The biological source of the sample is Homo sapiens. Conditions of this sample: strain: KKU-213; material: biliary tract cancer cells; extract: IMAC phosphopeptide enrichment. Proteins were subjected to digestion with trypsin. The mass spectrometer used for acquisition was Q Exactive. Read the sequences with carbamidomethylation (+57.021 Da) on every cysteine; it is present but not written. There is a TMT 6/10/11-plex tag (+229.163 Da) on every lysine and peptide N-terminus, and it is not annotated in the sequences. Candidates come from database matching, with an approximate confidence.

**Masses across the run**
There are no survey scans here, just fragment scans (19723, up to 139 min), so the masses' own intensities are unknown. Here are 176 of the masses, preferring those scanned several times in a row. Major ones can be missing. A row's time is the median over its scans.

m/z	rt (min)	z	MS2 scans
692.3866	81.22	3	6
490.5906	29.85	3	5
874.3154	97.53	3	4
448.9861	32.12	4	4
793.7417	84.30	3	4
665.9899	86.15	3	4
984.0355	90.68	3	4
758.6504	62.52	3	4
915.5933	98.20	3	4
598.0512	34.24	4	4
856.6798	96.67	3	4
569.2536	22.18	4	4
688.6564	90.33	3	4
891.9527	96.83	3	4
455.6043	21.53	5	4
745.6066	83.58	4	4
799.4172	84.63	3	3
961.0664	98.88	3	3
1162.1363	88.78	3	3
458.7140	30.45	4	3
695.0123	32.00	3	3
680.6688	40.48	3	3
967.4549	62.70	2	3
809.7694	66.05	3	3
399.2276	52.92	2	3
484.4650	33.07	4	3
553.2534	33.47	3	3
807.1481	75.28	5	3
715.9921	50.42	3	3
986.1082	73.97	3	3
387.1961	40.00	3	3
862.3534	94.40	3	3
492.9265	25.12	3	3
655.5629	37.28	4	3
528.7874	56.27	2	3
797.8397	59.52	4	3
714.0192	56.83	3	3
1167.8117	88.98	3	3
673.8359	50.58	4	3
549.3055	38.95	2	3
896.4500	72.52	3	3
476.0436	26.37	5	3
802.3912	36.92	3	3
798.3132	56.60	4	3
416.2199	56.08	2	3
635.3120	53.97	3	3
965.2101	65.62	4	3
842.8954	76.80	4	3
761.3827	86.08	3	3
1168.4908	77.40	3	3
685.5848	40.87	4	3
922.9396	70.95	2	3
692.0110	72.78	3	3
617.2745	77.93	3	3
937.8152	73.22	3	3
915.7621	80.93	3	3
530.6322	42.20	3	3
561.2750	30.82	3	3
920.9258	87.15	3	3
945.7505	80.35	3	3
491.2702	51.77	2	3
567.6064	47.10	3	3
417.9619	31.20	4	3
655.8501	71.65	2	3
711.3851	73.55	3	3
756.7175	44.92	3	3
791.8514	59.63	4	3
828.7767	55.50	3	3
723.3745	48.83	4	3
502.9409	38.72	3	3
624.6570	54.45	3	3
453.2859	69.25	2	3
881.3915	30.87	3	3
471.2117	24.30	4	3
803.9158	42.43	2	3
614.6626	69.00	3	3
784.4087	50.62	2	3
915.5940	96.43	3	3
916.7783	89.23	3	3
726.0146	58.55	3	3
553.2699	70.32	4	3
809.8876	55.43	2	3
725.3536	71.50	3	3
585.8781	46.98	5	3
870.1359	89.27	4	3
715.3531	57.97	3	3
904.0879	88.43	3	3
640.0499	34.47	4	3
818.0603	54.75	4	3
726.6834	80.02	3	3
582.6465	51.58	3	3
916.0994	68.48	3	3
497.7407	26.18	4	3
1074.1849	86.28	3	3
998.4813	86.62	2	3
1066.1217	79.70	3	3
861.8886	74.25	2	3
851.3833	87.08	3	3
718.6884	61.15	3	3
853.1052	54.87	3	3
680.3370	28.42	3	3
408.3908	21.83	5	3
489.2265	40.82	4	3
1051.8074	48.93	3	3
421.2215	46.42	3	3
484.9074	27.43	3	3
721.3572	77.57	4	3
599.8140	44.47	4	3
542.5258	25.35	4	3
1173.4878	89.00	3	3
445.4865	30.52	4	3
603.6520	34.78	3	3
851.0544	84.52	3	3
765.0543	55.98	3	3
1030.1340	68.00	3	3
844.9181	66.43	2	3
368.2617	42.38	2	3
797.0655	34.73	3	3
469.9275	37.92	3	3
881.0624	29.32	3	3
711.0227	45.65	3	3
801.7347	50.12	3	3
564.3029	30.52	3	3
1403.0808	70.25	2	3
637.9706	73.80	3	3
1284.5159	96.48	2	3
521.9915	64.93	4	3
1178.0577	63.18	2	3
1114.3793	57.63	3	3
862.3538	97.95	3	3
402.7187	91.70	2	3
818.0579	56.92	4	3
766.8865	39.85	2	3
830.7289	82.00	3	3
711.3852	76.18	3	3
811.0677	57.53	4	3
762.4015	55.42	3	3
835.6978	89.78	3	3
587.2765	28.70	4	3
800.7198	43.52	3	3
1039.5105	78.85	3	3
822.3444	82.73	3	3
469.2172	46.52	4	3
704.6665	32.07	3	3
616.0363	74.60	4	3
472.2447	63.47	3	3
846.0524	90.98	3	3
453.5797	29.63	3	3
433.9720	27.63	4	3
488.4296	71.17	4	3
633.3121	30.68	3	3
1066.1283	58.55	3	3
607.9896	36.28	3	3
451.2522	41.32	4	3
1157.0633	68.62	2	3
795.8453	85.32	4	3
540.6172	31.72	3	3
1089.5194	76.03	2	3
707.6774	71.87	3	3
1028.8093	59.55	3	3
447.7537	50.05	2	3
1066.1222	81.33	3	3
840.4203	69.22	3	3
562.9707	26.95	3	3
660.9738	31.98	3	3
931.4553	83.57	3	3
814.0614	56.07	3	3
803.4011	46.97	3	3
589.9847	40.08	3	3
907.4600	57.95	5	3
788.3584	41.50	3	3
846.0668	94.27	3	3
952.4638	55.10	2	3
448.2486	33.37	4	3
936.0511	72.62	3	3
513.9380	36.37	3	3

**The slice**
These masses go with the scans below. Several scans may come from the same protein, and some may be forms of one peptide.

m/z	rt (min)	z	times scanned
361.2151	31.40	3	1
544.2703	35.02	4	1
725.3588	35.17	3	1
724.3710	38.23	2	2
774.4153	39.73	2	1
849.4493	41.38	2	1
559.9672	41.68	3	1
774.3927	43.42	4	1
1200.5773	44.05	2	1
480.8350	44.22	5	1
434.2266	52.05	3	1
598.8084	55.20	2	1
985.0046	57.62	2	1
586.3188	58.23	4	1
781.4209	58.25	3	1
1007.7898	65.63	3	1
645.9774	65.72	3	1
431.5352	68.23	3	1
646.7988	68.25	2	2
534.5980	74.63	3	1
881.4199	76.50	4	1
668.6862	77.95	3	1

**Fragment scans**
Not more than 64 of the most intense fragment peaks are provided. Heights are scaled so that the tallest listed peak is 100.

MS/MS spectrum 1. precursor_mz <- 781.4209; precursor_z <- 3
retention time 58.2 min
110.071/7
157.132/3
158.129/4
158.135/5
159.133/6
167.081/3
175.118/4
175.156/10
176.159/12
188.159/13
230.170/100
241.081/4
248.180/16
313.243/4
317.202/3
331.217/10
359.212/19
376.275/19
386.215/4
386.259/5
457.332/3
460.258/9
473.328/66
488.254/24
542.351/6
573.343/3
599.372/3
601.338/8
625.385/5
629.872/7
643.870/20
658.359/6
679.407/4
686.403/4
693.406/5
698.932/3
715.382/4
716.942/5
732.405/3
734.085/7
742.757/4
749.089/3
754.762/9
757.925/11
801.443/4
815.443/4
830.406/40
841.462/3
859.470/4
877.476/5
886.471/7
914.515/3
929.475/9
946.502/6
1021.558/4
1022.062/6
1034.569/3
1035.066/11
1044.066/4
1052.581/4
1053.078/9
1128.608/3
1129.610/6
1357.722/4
What each peak is: 230.170 whole tag, 331.217 a1, 359.212 b1, 376.275 y1, 457.332 VK internal, 460.258 a2, 473.328 y2, 488.254 b2, 542.351 y3-H3PO4, 573.343 a3, 601.338 b3, 643.870 b8(2+), 658.359 b4, 693.406 b9(2+), 715.382 b5, 757.925 b10(2+), 801.443 b11(2+), 830.406 b6, 859.470 y6-H3PO4, 886.471 b13-H3PO4(2+), 929.475 b7
Possible peptides:
#1 EELGGDVKVESTS(ph)PK	95%
Protein: Lysine-specific demethylase 5C (KDM5C, P41229)

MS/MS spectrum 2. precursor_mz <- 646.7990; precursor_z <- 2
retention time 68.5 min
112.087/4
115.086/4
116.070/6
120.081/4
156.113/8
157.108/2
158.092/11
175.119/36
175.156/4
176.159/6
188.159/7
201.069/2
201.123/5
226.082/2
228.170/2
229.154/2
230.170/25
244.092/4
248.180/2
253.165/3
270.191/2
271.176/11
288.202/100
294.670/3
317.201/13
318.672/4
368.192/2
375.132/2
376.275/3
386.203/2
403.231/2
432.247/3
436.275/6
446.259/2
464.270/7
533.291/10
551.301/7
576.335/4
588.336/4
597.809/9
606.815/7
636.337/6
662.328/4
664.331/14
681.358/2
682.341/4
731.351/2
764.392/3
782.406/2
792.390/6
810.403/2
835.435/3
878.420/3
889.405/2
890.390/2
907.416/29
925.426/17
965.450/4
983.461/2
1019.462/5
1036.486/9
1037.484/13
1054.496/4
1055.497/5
What each peak is: 112.087 imm(R-NH3), 120.081 imm(F), 157.108 y1-H2O, 158.092 y1-NH3, 175.119 y1, 230.170 whole tag, 244.092 QD internal, 270.191 y2-H2O, 271.176 y2-NH3, 288.202 y2, 317.201 b1, 375.132 MQD internal, 386.203 y3-NH3, 403.231 y3, 436.275 a2, 446.259 b2-H2O, 464.270 b2, 533.291 b3-H3PO4, 597.809 precursor-H3PO4(2+), 662.328 y5, 664.331 b4-H3PO4, 731.351 y6-H3PO4, 792.390 b5-H3PO4, 878.420 y7-H3PO4, 907.416 b6-H3PO4
Possible peptides:
#1 SFS(ph)MQDLR	99%
Protein: Receptor expression-enhancing protein 4 (REEP4, Q9H6H4)

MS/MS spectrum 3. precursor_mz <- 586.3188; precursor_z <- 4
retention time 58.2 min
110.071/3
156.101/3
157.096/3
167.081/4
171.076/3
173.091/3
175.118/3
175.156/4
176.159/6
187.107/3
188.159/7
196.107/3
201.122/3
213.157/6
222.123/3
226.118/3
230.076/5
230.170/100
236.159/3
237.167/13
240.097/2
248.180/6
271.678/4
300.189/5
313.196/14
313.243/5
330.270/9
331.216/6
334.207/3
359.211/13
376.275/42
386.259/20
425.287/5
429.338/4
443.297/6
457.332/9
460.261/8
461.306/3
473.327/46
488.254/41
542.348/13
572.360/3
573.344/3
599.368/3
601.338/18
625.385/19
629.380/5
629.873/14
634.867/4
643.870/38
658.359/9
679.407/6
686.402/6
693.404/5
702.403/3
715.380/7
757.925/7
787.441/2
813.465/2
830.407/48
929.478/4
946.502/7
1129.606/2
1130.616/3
Same neutral mass as scan 1, at another charge and at about the same time. Recurring here: that scan's b5, b6, b7, b8(2+), b9(2+), b10(2+), y1 and y2.
What each peak is: 230.076 GGD internal, 230.170 whole tag, 237.167 y2(2+), 271.678 y3-H3PO4(2+), 331.216 a1, 359.211 b1, 376.275 y1, 429.338 VK-CO internal, 457.332 VK internal, 460.261 a2, 473.327 y2, 488.254 b2, 542.348 y3-H3PO4, 572.360 DVK internal, 573.344 a3, 601.338 b3, 629.380 GDVK internal, 634.867 b8-H2O(2+), 643.870 b8(2+), 658.359 b4, 693.404 b9(2+), 715.380 b5, 757.925 b10(2+), 830.407 b6, 929.478 b7
Possible peptides:
#1 EELGGDVKVESTS(ph)PK	98%
Protein: Lysine-specific demethylase 5C (KDM5C, P41229)

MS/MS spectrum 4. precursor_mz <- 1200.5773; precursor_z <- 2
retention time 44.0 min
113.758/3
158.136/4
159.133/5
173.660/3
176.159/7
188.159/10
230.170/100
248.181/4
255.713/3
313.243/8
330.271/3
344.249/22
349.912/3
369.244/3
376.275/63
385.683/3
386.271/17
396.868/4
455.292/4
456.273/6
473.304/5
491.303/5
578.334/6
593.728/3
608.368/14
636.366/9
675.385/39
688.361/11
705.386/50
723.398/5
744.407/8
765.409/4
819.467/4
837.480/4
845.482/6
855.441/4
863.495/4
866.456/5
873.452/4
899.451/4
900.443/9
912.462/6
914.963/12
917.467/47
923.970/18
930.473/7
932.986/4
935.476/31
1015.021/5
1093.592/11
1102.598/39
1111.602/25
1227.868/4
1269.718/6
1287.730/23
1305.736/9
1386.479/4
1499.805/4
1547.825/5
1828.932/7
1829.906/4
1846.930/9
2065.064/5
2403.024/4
What each peak is: 230.170 whole tag, 376.275 y1, 386.271 b1, 455.292 b2-H2O, 456.273 b2-NH3, 473.304 b2, 491.303 y2, 578.334 y3, 608.368 a3, 636.366 b3, 675.385 y4, 705.386 b4-H3PO4, 744.407 y5-H3PO4, 873.452 y6-H3PO4, 917.467 b6-H3PO4, 1287.730 y8-H3PO4, 1499.805 y10-H3PO4
Possible peptides:
#1 RSYS(ph)PDGKES(ph)PSDK	99%
Protein: Matrin-3 (MATR3, P43243)

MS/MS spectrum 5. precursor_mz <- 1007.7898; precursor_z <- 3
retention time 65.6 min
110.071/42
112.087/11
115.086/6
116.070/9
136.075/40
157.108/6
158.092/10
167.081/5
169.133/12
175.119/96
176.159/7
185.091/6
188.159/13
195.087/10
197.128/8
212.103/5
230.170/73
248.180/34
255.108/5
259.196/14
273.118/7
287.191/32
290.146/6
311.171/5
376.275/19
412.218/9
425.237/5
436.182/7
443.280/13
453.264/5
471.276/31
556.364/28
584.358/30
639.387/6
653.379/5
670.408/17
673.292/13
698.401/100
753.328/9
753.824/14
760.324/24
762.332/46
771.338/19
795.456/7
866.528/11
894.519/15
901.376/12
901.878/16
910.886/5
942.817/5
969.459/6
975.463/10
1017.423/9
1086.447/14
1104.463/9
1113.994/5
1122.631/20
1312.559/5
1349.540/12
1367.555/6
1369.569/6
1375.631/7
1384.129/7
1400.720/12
What each peak is: 110.071 imm(H), 112.087 imm(R-NH3), 136.075 imm(Y), 157.108 y1-H2O, 158.092 y1-NH3, 167.081 PS-H2O internal, 169.133 PV-CO internal, 175.119 y1, 185.091 PS internal, 195.087 HG internal, 197.128 PV internal, 212.103 NP internal, 230.170 whole tag, 259.196 a1, 273.118 y2-NH3, 287.191 b1, 290.146 y2, 311.171 NPV internal, 412.218 PSLN internal, 425.237 PVLD internal, 436.182 y3-NH3, 443.280 a3, 453.264 b3-H2O, 471.276 b3, 556.364 a4, 584.358 b4, 670.408 a5, 673.292 y5, 698.401 b5, 760.324 y6, 762.332 y13-H3PO4(2+), 795.456 b6, 866.528 a7, 894.519 b7, 901.376 y15-H3PO4(2+), 901.878 y15-H3PO4(2+) iso1, 1017.423 y8, 1086.447 y9-H2O, 1104.463 y9, 1122.631 b9, 1400.720 b11
Possible peptides:
#1 GPSLNPVLDYDHGS(ph)RSQESGYYDR	55%
#2 GPSLNPVLDYDHGSRS(ph)QESGYYDR	40%
The site of the modification is ambiguous.
Protein: Matrin-3 (MATR3, P43243)

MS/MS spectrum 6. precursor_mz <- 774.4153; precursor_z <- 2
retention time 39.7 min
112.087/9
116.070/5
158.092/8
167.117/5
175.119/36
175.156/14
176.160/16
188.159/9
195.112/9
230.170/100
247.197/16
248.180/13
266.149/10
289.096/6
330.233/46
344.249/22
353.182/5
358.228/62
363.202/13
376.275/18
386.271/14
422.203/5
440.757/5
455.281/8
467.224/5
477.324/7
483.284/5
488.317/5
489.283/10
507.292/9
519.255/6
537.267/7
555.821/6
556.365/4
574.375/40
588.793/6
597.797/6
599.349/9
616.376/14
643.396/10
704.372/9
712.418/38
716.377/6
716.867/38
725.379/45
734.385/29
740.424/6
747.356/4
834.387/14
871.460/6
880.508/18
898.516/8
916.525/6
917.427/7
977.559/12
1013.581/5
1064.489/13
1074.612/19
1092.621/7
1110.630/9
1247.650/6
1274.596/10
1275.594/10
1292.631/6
What each peak is: 230.170 whole tag, 266.149 PPA internal, 330.233 a1, 353.182 PPAS internal, 358.228 b1, 363.202 PPPA internal, 376.275 y1, 455.281 b2, 477.324 y2, 556.365 y3-H2O, 574.375 y3, 643.396 y4-H3PO4, 898.516 y7-H3PO4, 1092.621 y9-H3PO4
Possible peptides:
#1 QPPPASS(ph)PTK	90%
#2 QPPPAS(ph)SPTK	10%
The site of the modification is ambiguous.
Protein: Beta/gamma crystallin domain-containing protein 1 (CRYBG1, Q9Y4K1)

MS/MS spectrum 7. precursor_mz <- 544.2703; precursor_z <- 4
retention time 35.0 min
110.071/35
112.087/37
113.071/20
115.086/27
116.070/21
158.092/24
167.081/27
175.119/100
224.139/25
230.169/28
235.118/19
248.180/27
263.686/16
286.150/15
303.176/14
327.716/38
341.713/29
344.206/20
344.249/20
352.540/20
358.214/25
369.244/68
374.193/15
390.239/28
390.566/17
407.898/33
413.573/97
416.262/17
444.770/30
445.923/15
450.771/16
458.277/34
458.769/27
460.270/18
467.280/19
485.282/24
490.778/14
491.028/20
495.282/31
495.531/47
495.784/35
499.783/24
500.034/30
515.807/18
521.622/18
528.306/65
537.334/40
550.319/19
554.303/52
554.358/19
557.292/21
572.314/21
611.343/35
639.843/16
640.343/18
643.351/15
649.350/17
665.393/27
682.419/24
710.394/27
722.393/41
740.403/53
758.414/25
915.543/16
What each peak is: 110.071 imm(H), 112.087 imm(R-NH3), 158.092 y1-NH3, 175.119 y1, 230.169 whole tag, 286.150 y2-NH3, 303.176 y2, 341.713 b4(2+), 358.214 b7(3+), 390.239 b5(2+), 390.566 b8(3+), 416.262 y3, 458.769 b6(2+), 485.282 y4-H3PO4, 528.306 b7-NH3(2+), 537.334 b3-NH3, 554.358 b3, 572.314 y5-H3PO4, 643.351 y6-H3PO4, 665.393 b4-NH3, 682.419 b4, 740.403 y7-H3PO4
Possible peptides:
#1 RPAQPHRPS(ph)PASS(ph)LQR	95%
#2 RPAQPHRPS(ph)PAS(ph)SLQR	5%
The site of the modification is ambiguous.
Protein: SH3 and PX domain-containing protein 2A (SH3PXD2A, Q5TCZ1)

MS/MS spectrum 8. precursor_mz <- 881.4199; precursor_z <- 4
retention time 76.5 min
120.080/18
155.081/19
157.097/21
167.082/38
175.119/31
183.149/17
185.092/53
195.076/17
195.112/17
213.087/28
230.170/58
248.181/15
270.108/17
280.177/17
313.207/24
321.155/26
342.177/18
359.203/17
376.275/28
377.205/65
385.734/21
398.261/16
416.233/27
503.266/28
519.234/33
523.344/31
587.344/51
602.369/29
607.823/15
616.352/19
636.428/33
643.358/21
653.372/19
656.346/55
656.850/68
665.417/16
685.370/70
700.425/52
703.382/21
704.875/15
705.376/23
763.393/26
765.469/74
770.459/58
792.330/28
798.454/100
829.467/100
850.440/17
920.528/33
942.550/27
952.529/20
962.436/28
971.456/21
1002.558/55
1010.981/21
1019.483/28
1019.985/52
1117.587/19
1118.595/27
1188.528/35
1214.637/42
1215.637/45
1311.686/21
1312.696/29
What each peak is: 175.119 y1, 230.170 whole tag, 342.177 y3-NH3, 359.203 y3, 377.205 b1, 519.234 y4, 523.344 b3-CH4SO, 587.344 b3, 636.428 b4-CH4SO, 700.425 b4, 765.469 b5-CH4SO, 792.330 y7, 829.467 b5, 942.550 b6, 962.436 y9, 1019.483 y19-H3PO4(2+), 1019.985 y19-H3PO4(2+) iso1, 1188.528 y11
Possible peptides:
#1 M(ox)PLLELGGETTPPLSTERS(ph)PEAVGSECPSR	65%
#2 M(ox)PLLELGGETTPPLS(ph)TERSPEAVGSECPSR	10%
#3 M(ox)PLLELGGETTPPLST(ph)ERSPEAVGSECPSR	5%
#4 M(ox)PLLELGGETT(ph)PPLSTERSPEAVGSECPSR	5%
The site of the modification is ambiguous.
Protein: Beta/gamma crystallin domain-containing protein 1 (CRYBG1, Q9Y4K1)

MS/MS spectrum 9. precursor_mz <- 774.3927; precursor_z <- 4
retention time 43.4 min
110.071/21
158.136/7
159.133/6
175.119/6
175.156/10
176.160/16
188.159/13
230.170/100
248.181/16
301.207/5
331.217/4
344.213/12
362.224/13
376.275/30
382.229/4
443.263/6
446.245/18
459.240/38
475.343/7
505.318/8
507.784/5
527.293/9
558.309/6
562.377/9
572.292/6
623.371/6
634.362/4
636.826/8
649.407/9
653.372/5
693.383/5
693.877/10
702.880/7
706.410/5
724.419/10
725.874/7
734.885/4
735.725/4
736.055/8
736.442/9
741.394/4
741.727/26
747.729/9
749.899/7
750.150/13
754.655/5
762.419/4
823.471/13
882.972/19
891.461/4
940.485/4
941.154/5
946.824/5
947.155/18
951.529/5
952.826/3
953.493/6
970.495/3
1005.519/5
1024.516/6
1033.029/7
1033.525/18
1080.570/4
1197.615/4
What each peak is: 230.170 whole tag, 331.217 b1, 376.275 y1, 446.245 b2, 505.318 y2, 572.292 b4-H3PO4, 634.362 y3, 653.372 y7(2+), 749.899 precursor-H3PO4(4+), 750.150 precursor-H3PO4(4+) iso1, 762.419 y4, 891.461 y5, 970.495 y13(2+)
Possible peptides:
#1 TDGS(ph)QKTESSTEGKEQEEK	70%
#2 TDGSQKTES(ph)STEGKEQEEK	5%
#3 TDGSQKTESS(ph)TEGKEQEEK	5%
The site of the modification is ambiguous.
Protein: Matrin-3 (MATR3, P43243), if the peptide is right

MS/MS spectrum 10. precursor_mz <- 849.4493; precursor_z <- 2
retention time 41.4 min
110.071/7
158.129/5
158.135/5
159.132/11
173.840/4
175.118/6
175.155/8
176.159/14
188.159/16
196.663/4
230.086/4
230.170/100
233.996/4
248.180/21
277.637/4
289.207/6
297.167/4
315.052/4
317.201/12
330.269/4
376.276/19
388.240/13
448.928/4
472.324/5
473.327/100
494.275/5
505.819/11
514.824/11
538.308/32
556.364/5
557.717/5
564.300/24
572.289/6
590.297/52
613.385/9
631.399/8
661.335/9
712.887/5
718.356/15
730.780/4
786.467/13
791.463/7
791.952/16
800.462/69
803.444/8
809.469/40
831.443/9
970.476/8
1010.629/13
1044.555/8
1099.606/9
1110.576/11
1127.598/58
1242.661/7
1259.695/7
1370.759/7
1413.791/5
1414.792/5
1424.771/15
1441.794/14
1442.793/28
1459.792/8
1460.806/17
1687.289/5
What each peak is: 230.170 whole tag, 289.207 a1, 317.201 b1, 376.276 y1, 388.240 b2, 473.327 y2, 494.275 b8(2+), 505.819 y8-H3PO4(2+), 556.364 y3-H3PO4, 564.300 b10-H3PO4(2+), 572.289 b4-H2O, 590.297 b4, 613.385 y4-H3PO4, 661.335 b5, 718.356 b6, 800.462 precursor-H3PO4(2+), 803.444 a7, 831.443 b7, 1010.629 y8-H3PO4, 1044.555 b9, 1127.598 b10-H3PO4
Possible peptides:
#1 SASDAGIRGT(ph)PK	99%
Protein: SH3 and PX domain-containing protein 2A (SH3PXD2A, Q5TCZ1)

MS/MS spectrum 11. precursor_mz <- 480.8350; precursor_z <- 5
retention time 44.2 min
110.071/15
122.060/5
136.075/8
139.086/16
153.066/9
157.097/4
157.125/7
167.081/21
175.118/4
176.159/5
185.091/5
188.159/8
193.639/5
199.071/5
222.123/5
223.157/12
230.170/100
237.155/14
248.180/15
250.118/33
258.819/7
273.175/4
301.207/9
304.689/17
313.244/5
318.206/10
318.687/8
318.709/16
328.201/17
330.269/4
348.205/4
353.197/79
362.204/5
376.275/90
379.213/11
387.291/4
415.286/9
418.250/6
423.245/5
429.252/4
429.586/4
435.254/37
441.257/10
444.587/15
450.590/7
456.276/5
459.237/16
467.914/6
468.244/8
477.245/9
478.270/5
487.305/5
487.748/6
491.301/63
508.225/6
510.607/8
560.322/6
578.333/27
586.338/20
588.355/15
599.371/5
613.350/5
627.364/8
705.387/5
Same neutral mass as scan 4, at another charge and at about the same time. The peaks in common include that scan's y1, y2 and y3.
What each peak is: 136.075 imm(Y), 193.639 b1(2+), 230.170 whole tag, 237.155 b2(2+), 318.687 b3(2+), 353.197 b4-H3PO4(2+), 376.275 y1, 456.276 b2-NH3, 459.237 b6-H3PO4(2+), 477.245 b8(3+), 487.748 b7-H3PO4(2+), 491.301 y2, 508.225 b6(2+), 560.322 y3-H2O, 578.333 y3, 627.364 PDGK internal, 705.387 b4-H3PO4
Possible peptides:
#1 RSYS(ph)PDGKES(ph)PSDK	95%
Protein: Matrin-3 (MATR3, P43243)

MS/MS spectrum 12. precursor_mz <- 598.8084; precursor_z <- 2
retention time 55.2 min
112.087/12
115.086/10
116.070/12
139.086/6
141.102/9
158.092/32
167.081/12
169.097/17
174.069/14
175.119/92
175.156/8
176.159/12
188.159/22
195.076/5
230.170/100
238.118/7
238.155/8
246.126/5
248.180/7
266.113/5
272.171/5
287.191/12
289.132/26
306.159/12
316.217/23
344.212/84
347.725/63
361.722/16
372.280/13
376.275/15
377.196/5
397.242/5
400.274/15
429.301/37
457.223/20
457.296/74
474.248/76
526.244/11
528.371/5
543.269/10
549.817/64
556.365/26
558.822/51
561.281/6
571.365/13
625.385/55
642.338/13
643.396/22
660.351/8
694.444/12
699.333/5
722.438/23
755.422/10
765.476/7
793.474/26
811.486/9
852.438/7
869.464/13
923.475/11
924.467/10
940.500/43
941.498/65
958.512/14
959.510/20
What each peak is: 112.087 imm(R-NH3), 141.102 PA-CO internal, 158.092 y1-NH3, 169.097 PA internal, 175.119 y1, 230.170 whole tag, 289.132 y2-NH3, 306.159 y2, 316.217 a1, 344.212 b1, 377.196 y3, 429.301 a2, 457.223 y4-NH3, 457.296 b2, 474.248 y4, 528.371 a3, 543.269 y5-H3PO4, 549.817 precursor-H3PO4(2+), 556.365 b3, 625.385 b4-H3PO4, 642.338 y6-H3PO4, 722.438 b5-H3PO4, 755.422 y7-H3PO4, 793.474 b6-H3PO4
Possible peptides:
#1 NLVS(ph)PAMR	99%
Protein: Nuclear receptor coactivator 6 (NCOA6, Q14686)

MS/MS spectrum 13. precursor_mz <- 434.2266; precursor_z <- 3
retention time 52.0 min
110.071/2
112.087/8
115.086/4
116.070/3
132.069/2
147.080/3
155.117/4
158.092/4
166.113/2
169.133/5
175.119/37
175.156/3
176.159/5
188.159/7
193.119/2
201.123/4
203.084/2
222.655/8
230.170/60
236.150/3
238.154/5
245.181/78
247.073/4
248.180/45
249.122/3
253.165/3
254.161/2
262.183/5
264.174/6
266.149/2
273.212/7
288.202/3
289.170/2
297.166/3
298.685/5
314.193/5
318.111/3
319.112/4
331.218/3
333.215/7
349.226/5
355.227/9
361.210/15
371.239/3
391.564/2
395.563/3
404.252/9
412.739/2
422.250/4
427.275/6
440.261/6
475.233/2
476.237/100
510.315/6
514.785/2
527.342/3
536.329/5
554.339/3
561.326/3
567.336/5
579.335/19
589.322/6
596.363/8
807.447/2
What each peak is: 112.087 imm(R-NH3), 158.092 y1-NH3, 166.113 y2(2+), 175.119 y1, 222.655 y3(2+), 230.170 whole tag, 264.174 y4-H3PO4(2+), 314.193 y2-NH3, 331.218 y2, 333.215 a1, 361.210 b1, 427.275 y3-NH3, 476.237 b2, 527.342 y4-H3PO4, 561.326 a3, 589.322 b3
Possible peptides:
#1 MDIST(ph)LRR	90%
#2 MDIS(ph)TLRR	10%
The site of the modification is ambiguous.
Protein: SH3 and PX domain-containing protein 2A (SH3PXD2A, Q5TCZ1)

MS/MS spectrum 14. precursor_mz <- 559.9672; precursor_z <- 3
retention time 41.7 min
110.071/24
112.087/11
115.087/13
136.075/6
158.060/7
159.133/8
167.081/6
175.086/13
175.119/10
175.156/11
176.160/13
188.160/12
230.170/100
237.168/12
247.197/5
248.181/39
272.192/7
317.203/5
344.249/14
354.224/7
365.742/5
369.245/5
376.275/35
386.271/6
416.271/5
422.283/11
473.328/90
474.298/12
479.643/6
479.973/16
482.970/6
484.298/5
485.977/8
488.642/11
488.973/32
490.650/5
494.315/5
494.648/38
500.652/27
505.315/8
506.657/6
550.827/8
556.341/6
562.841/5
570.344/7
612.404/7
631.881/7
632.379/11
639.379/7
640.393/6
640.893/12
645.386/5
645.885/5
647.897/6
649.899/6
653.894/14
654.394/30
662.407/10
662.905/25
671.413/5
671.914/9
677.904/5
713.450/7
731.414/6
What each peak is: 112.087 imm(R-NH3), 230.170 whole tag, 237.168 y2(2+), 365.742 y4(2+), 376.275 y1, 386.271 b1, 422.283 y5(2+), 473.328 y2, 556.341 b3-H3PO4, 612.404 y3-NH3, 713.450 y4-NH3
Possible peptides:
#1 RTS(ph)T(ph)LTRPK	45%
#2 RT(ph)ST(ph)LTRPK	40%
#3 RT(ph)S(ph)TLTRPK	10%
The site of the modification is ambiguous.
Protein: SH3 and PX domain-containing protein 2A (SH3PXD2A, Q5TCZ1)

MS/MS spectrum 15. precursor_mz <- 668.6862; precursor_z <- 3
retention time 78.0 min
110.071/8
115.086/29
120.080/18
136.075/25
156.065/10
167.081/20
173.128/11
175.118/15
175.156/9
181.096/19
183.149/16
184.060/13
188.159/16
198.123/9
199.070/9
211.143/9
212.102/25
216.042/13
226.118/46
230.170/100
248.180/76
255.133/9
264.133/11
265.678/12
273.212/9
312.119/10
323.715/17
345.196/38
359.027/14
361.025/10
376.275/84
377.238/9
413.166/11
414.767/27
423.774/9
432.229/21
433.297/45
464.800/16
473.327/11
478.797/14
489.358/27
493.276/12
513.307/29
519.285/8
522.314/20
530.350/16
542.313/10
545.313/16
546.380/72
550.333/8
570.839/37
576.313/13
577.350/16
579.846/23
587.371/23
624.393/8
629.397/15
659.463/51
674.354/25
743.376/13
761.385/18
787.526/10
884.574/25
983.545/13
What each peak is: no ion series assigned
Possible peptides: unassigned

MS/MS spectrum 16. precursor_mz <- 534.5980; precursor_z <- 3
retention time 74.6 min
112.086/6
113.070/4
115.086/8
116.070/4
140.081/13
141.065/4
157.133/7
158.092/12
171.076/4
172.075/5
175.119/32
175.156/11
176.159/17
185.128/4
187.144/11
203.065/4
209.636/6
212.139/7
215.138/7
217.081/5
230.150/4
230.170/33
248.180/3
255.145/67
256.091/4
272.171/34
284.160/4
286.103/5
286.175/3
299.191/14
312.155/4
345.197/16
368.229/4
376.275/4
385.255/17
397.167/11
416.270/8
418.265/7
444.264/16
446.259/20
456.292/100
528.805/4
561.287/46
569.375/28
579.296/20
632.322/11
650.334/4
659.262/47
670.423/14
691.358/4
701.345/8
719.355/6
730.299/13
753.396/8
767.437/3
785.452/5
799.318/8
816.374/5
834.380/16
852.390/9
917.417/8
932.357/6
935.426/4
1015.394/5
What each peak is: 112.086 imm(R-NH3), 157.133 LA-CO internal, 158.092 y1-NH3, 175.119 y1, 185.128 LA internal, 187.144 TL-CO internal, 203.065 SD internal, 215.138 TL internal, 217.081 DT internal, 230.170 whole tag, 255.145 y2-NH3, 272.171 y2, 286.175 TLA internal, 368.229 y3-NH3, 385.255 y3, 397.167 b1, 446.259 b2-H3PO4, 456.292 y4, 561.287 b3-H3PO4, 569.375 y5, 632.322 b4-H3PO4, 659.262 b3, 670.423 y6, 719.355 b5-H3PO4, 730.299 b4, 767.437 y7-H2O, 785.452 y7, 799.318 b5-H2O, 834.380 b6-H3PO4, 932.357 b6, 935.426 b7-H3PO4, 1015.394 b7-H2O
Possible peptides:
#1 S(ph)FDASDTLALPR	99%
Protein: Migration and invasion-inhibitory protein (MIIP, Q5JXC2)

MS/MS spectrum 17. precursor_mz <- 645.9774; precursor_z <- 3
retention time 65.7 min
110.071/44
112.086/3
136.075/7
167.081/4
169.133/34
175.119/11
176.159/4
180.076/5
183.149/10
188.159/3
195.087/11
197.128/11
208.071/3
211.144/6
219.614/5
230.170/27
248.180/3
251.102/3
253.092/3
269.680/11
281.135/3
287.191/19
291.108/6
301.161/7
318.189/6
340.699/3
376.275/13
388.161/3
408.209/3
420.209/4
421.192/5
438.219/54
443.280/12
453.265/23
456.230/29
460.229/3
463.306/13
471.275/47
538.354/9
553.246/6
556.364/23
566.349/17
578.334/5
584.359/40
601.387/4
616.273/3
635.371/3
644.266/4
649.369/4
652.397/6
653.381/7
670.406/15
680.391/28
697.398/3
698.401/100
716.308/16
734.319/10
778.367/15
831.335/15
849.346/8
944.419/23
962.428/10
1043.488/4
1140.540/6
What each peak is: 110.071 imm(H), 112.086 imm(R-NH3), 136.075 imm(Y), 169.133 PV-CO internal, 175.119 y1, 195.087 HG internal, 197.128 PV internal, 219.614 y4-H3PO4(2+), 230.170 whole tag, 253.092 DH internal, 287.191 b1, 301.161 y3-H3PO4, 438.219 y4-H3PO4, 443.280 a3, 453.265 b3-H2O, 471.275 b3, 553.246 y5-H3PO4, 556.364 a4, 566.349 b4-H2O, 584.359 b4, 670.406 a5, 680.391 b5-H2O, 698.401 b5, 716.308 y6-H3PO4, 831.335 y7-H3PO4, 944.419 y8-H3PO4, 1043.488 y9-H3PO4, 1140.540 y10-H3PO4
Possible peptides:
#1 GPSLNPVLDYDHGS(ph)R	99%
Protein: Matrin-3 (MATR3, P43243)

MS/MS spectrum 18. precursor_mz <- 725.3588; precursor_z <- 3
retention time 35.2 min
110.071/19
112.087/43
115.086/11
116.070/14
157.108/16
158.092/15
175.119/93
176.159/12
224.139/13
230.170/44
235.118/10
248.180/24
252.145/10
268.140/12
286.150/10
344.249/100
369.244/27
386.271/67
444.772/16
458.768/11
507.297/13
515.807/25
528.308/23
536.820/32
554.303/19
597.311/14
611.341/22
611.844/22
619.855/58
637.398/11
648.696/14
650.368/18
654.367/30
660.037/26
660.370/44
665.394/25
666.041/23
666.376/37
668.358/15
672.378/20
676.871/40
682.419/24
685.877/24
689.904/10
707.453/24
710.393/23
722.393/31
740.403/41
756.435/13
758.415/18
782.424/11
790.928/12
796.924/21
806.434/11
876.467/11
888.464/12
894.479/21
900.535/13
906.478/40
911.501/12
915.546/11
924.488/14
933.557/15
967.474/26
What each peak is: 110.071 imm(H), 112.087 imm(R-NH3), 157.108 y1-H2O, 158.092 y1-NH3, 175.119 y1, 230.170 whole tag, 286.150 y2-NH3, 386.271 b1, 458.768 b6(2+), 528.308 b7-NH3(2+), 536.820 b7(2+), 619.855 b9-H3PO4(2+), 665.394 b4-NH3, 682.419 b4, 740.403 y7-H3PO4
Possible peptides:
#1 RPAQPHRPS(ph)PASS(ph)LQR	45%
#2 RPAQPHRPS(ph)PAS(ph)SLQR	45%
The site of the modification is ambiguous.
Protein: SH3 and PX domain-containing protein 2A (SH3PXD2A, Q5TCZ1)

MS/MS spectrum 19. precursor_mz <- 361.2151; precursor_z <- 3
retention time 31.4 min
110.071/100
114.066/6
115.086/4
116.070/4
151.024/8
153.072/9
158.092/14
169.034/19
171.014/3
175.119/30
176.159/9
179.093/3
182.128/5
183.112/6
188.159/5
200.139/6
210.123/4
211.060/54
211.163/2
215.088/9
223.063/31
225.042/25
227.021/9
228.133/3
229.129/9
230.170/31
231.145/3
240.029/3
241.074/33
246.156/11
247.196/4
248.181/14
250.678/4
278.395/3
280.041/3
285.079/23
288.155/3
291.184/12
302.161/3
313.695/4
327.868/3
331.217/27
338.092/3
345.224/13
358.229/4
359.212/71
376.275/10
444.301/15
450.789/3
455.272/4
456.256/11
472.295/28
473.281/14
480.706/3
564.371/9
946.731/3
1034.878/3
What each peak is: no ion series assigned
Possible peptides: unknown

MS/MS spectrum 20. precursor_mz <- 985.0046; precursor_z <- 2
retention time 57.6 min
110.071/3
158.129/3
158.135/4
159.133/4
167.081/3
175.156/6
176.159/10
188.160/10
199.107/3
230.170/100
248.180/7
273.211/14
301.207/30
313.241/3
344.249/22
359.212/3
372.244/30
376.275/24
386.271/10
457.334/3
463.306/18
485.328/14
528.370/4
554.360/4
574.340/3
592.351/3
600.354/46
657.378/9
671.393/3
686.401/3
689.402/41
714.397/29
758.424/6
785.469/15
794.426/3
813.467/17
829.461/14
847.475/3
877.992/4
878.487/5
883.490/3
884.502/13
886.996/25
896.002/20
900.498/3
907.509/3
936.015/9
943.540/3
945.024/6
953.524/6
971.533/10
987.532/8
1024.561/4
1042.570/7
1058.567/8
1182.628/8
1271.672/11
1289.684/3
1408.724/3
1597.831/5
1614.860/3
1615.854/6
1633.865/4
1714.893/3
What each peak is: 230.170 whole tag, 273.211 a1, 301.207 b1, 344.249 a2, 372.244 b2, 376.275 y1, 457.334 a3, 463.306 y2, 485.328 b3, 574.340 y3-H2O, 592.351 y3, 600.354 b4, 657.378 b5, 671.393 y4-H2O, 686.401 a6, 689.402 y4, 714.397 b6, 758.424 y5-H3PO4, 785.469 a7, 813.467 b7, 829.461 y6-H3PO4, 884.502 b8, 900.498 y7-H3PO4, 936.015 precursor-H3PO4(2+), 943.540 a9, 953.524 b9-H2O, 971.533 b9, 987.532 y8-H3PO4, 1024.561 b10-H2O, 1042.570 b10, 1058.567 y9-H3PO4, 1182.628 b12-H3PO4, 1271.672 y12-H3PO4, 1408.724 b14-H3PO4
Possible peptides:
#1 AALDGGVASAAS(ph)PESK	99%
Protein: Beta/gamma crystallin domain-containing protein 1 (CRYBG1, Q9Y4K1)

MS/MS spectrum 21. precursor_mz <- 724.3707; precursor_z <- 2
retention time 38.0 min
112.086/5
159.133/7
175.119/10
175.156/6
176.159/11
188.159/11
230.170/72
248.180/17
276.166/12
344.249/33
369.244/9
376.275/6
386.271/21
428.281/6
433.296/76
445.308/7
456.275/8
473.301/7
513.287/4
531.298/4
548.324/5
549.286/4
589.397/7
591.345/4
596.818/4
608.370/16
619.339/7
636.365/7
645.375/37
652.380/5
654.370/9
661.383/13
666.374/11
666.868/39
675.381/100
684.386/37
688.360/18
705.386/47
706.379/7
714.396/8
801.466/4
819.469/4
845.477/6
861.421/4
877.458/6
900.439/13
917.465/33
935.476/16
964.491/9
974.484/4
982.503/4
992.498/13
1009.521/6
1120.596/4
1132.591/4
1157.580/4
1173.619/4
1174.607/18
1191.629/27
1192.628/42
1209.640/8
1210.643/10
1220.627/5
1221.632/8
Relative to scan 4, the neutral mass is about 952.41 Da lighter. Recurring here: scan 4's b1, b2, b3 and y1.
What each peak is: 112.086 imm(R-NH3), 230.170 whole tag, 376.275 y1, 386.271 b1, 433.296 y2, 445.308 a2, 456.275 b2-NH3, 473.301 b2, 531.298 y3-NH3, 548.324 y3, 608.370 a3, 619.339 b3-NH3, 636.365 b3, 645.375 y4, 675.381 precursor-H3PO4(2+), 705.386 b4-H3PO4, 714.396 y5-H3PO4, 877.458 y6-H3PO4, 917.465 b6-H3PO4, 964.491 y7-H3PO4, 974.484 b7-H3PO4
Possible peptides:
#1 RSYS(ph)PDGK	99%
Protein: Matrin-3 (MATR3, P43243)

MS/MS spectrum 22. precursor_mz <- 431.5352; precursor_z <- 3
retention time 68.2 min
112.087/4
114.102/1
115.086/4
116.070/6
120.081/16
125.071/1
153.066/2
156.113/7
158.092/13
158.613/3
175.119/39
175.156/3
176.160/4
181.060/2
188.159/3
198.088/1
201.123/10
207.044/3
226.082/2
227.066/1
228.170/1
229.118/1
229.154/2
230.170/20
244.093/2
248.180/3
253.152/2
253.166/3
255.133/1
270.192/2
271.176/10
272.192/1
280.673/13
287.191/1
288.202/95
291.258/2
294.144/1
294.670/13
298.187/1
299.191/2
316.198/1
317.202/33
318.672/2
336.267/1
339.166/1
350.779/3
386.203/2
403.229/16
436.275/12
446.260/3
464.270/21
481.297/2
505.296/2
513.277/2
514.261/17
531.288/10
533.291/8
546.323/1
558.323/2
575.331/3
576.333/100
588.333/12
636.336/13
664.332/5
The same neutral mass as scan 2, at another charge and at about the same time. Shared peaks include that scan's b1, b2, y1, y2 and y3.
What each peak is: 112.087 imm(R-NH3), 120.081 imm(F), 158.092 y1-NH3, 175.119 y1, 201.123 DL-CO internal, 229.118 DL internal, 230.170 whole tag, 244.093 QD internal, 270.192 y2-H2O, 271.176 y2-NH3, 288.202 y2, 317.202 b1, 386.203 y3-NH3, 403.229 y3, 436.275 a2, 446.260 b2-H2O, 464.270 b2, 513.277 y4-H2O, 514.261 y4-NH3, 531.288 y4, 533.291 b3-H3PO4, 664.332 b4-H3PO4
Possible peptides:
#1 SFS(ph)MQDLR	99%
Protein: Receptor expression-enhancing protein 4 (REEP4, Q9H6H4)

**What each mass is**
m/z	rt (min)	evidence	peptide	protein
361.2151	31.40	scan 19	unknown	-
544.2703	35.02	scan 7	RPAQPHRPS(ph)PASS(ph)LQR (site uncertain)	SH3PXD2A
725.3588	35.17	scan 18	RPAQPHRPS(ph)PASS(ph)LQR (site uncertain)	SH3PXD2A
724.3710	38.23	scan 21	RSYS(ph)PDGK	MATR3
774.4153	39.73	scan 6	QPPPASS(ph)PTK (site uncertain)	CRYBG1
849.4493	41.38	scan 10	SASDAGIRGT(ph)PK	SH3PXD2A
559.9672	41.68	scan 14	RTS(ph)T(ph)LTRPK (site uncertain)	SH3PXD2A
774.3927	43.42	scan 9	TDGS(ph)QKTESSTEGKEQEEK (uncertain)	MATR3, if the peptide is right
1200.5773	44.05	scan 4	RSYS(ph)PDGKES(ph)PSDK	MATR3
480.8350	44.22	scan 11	RSYS(ph)PDGKES(ph)PSDK	MATR3
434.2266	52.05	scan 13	MDIST(ph)LRR (site uncertain)	SH3PXD2A
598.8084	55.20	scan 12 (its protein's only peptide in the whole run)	NLVS(ph)PAMR	NCOA6 (rests on one peptide)
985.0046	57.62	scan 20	AALDGGVASAAS(ph)PESK	CRYBG1
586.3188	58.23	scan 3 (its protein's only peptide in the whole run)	EELGGDVKVESTS(ph)PK	KDM5C (rests on one peptide)
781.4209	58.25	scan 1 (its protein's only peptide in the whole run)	EELGGDVKVESTS(ph)PK	KDM5C (rests on one peptide)
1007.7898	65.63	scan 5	GPSLNPVLDYDHGS(ph)RSQESGYYDR (site uncertain)	MATR3
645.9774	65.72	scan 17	GPSLNPVLDYDHGS(ph)R	MATR3
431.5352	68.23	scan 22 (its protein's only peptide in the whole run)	SFS(ph)MQDLR	REEP4 (rests on one peptide)
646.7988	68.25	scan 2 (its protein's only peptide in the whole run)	SFS(ph)MQDLR	REEP4 (rests on one peptide)
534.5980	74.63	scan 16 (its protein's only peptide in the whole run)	S(ph)FDASDTLALPR	MIIP (rests on one peptide)
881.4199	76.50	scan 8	M(ox)PLLELGGETTPPLSTERS(ph)PEAVGSECPSR (site uncertain)	CRYBG1
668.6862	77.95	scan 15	unknown	-

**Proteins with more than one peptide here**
- Scans 4, 5, 11, 17 and 21: 4 peptides of Matrin-3 (MATR3, P43243). These scans cover residues 193-216 and 595-608 of its 847 residues. Scan 9 may belong here too.
- Scans 6, 8 and 20: 3 peptides of Beta/gamma crystallin domain-containing protein 1 (CRYBG1, Q9Y4K1). These scans cover residues 472-487, 505-514 and 923-952 of its 2131 residues.
- Scans 7, 10, 13, 14 and 18: 4 peptides of SH3 and PX domain-containing protein 2A (SH3PXD2A, Q5TCZ1). These scans cover residues 513-521, 585-600, 722-733 and 773-780 of its 1133 residues.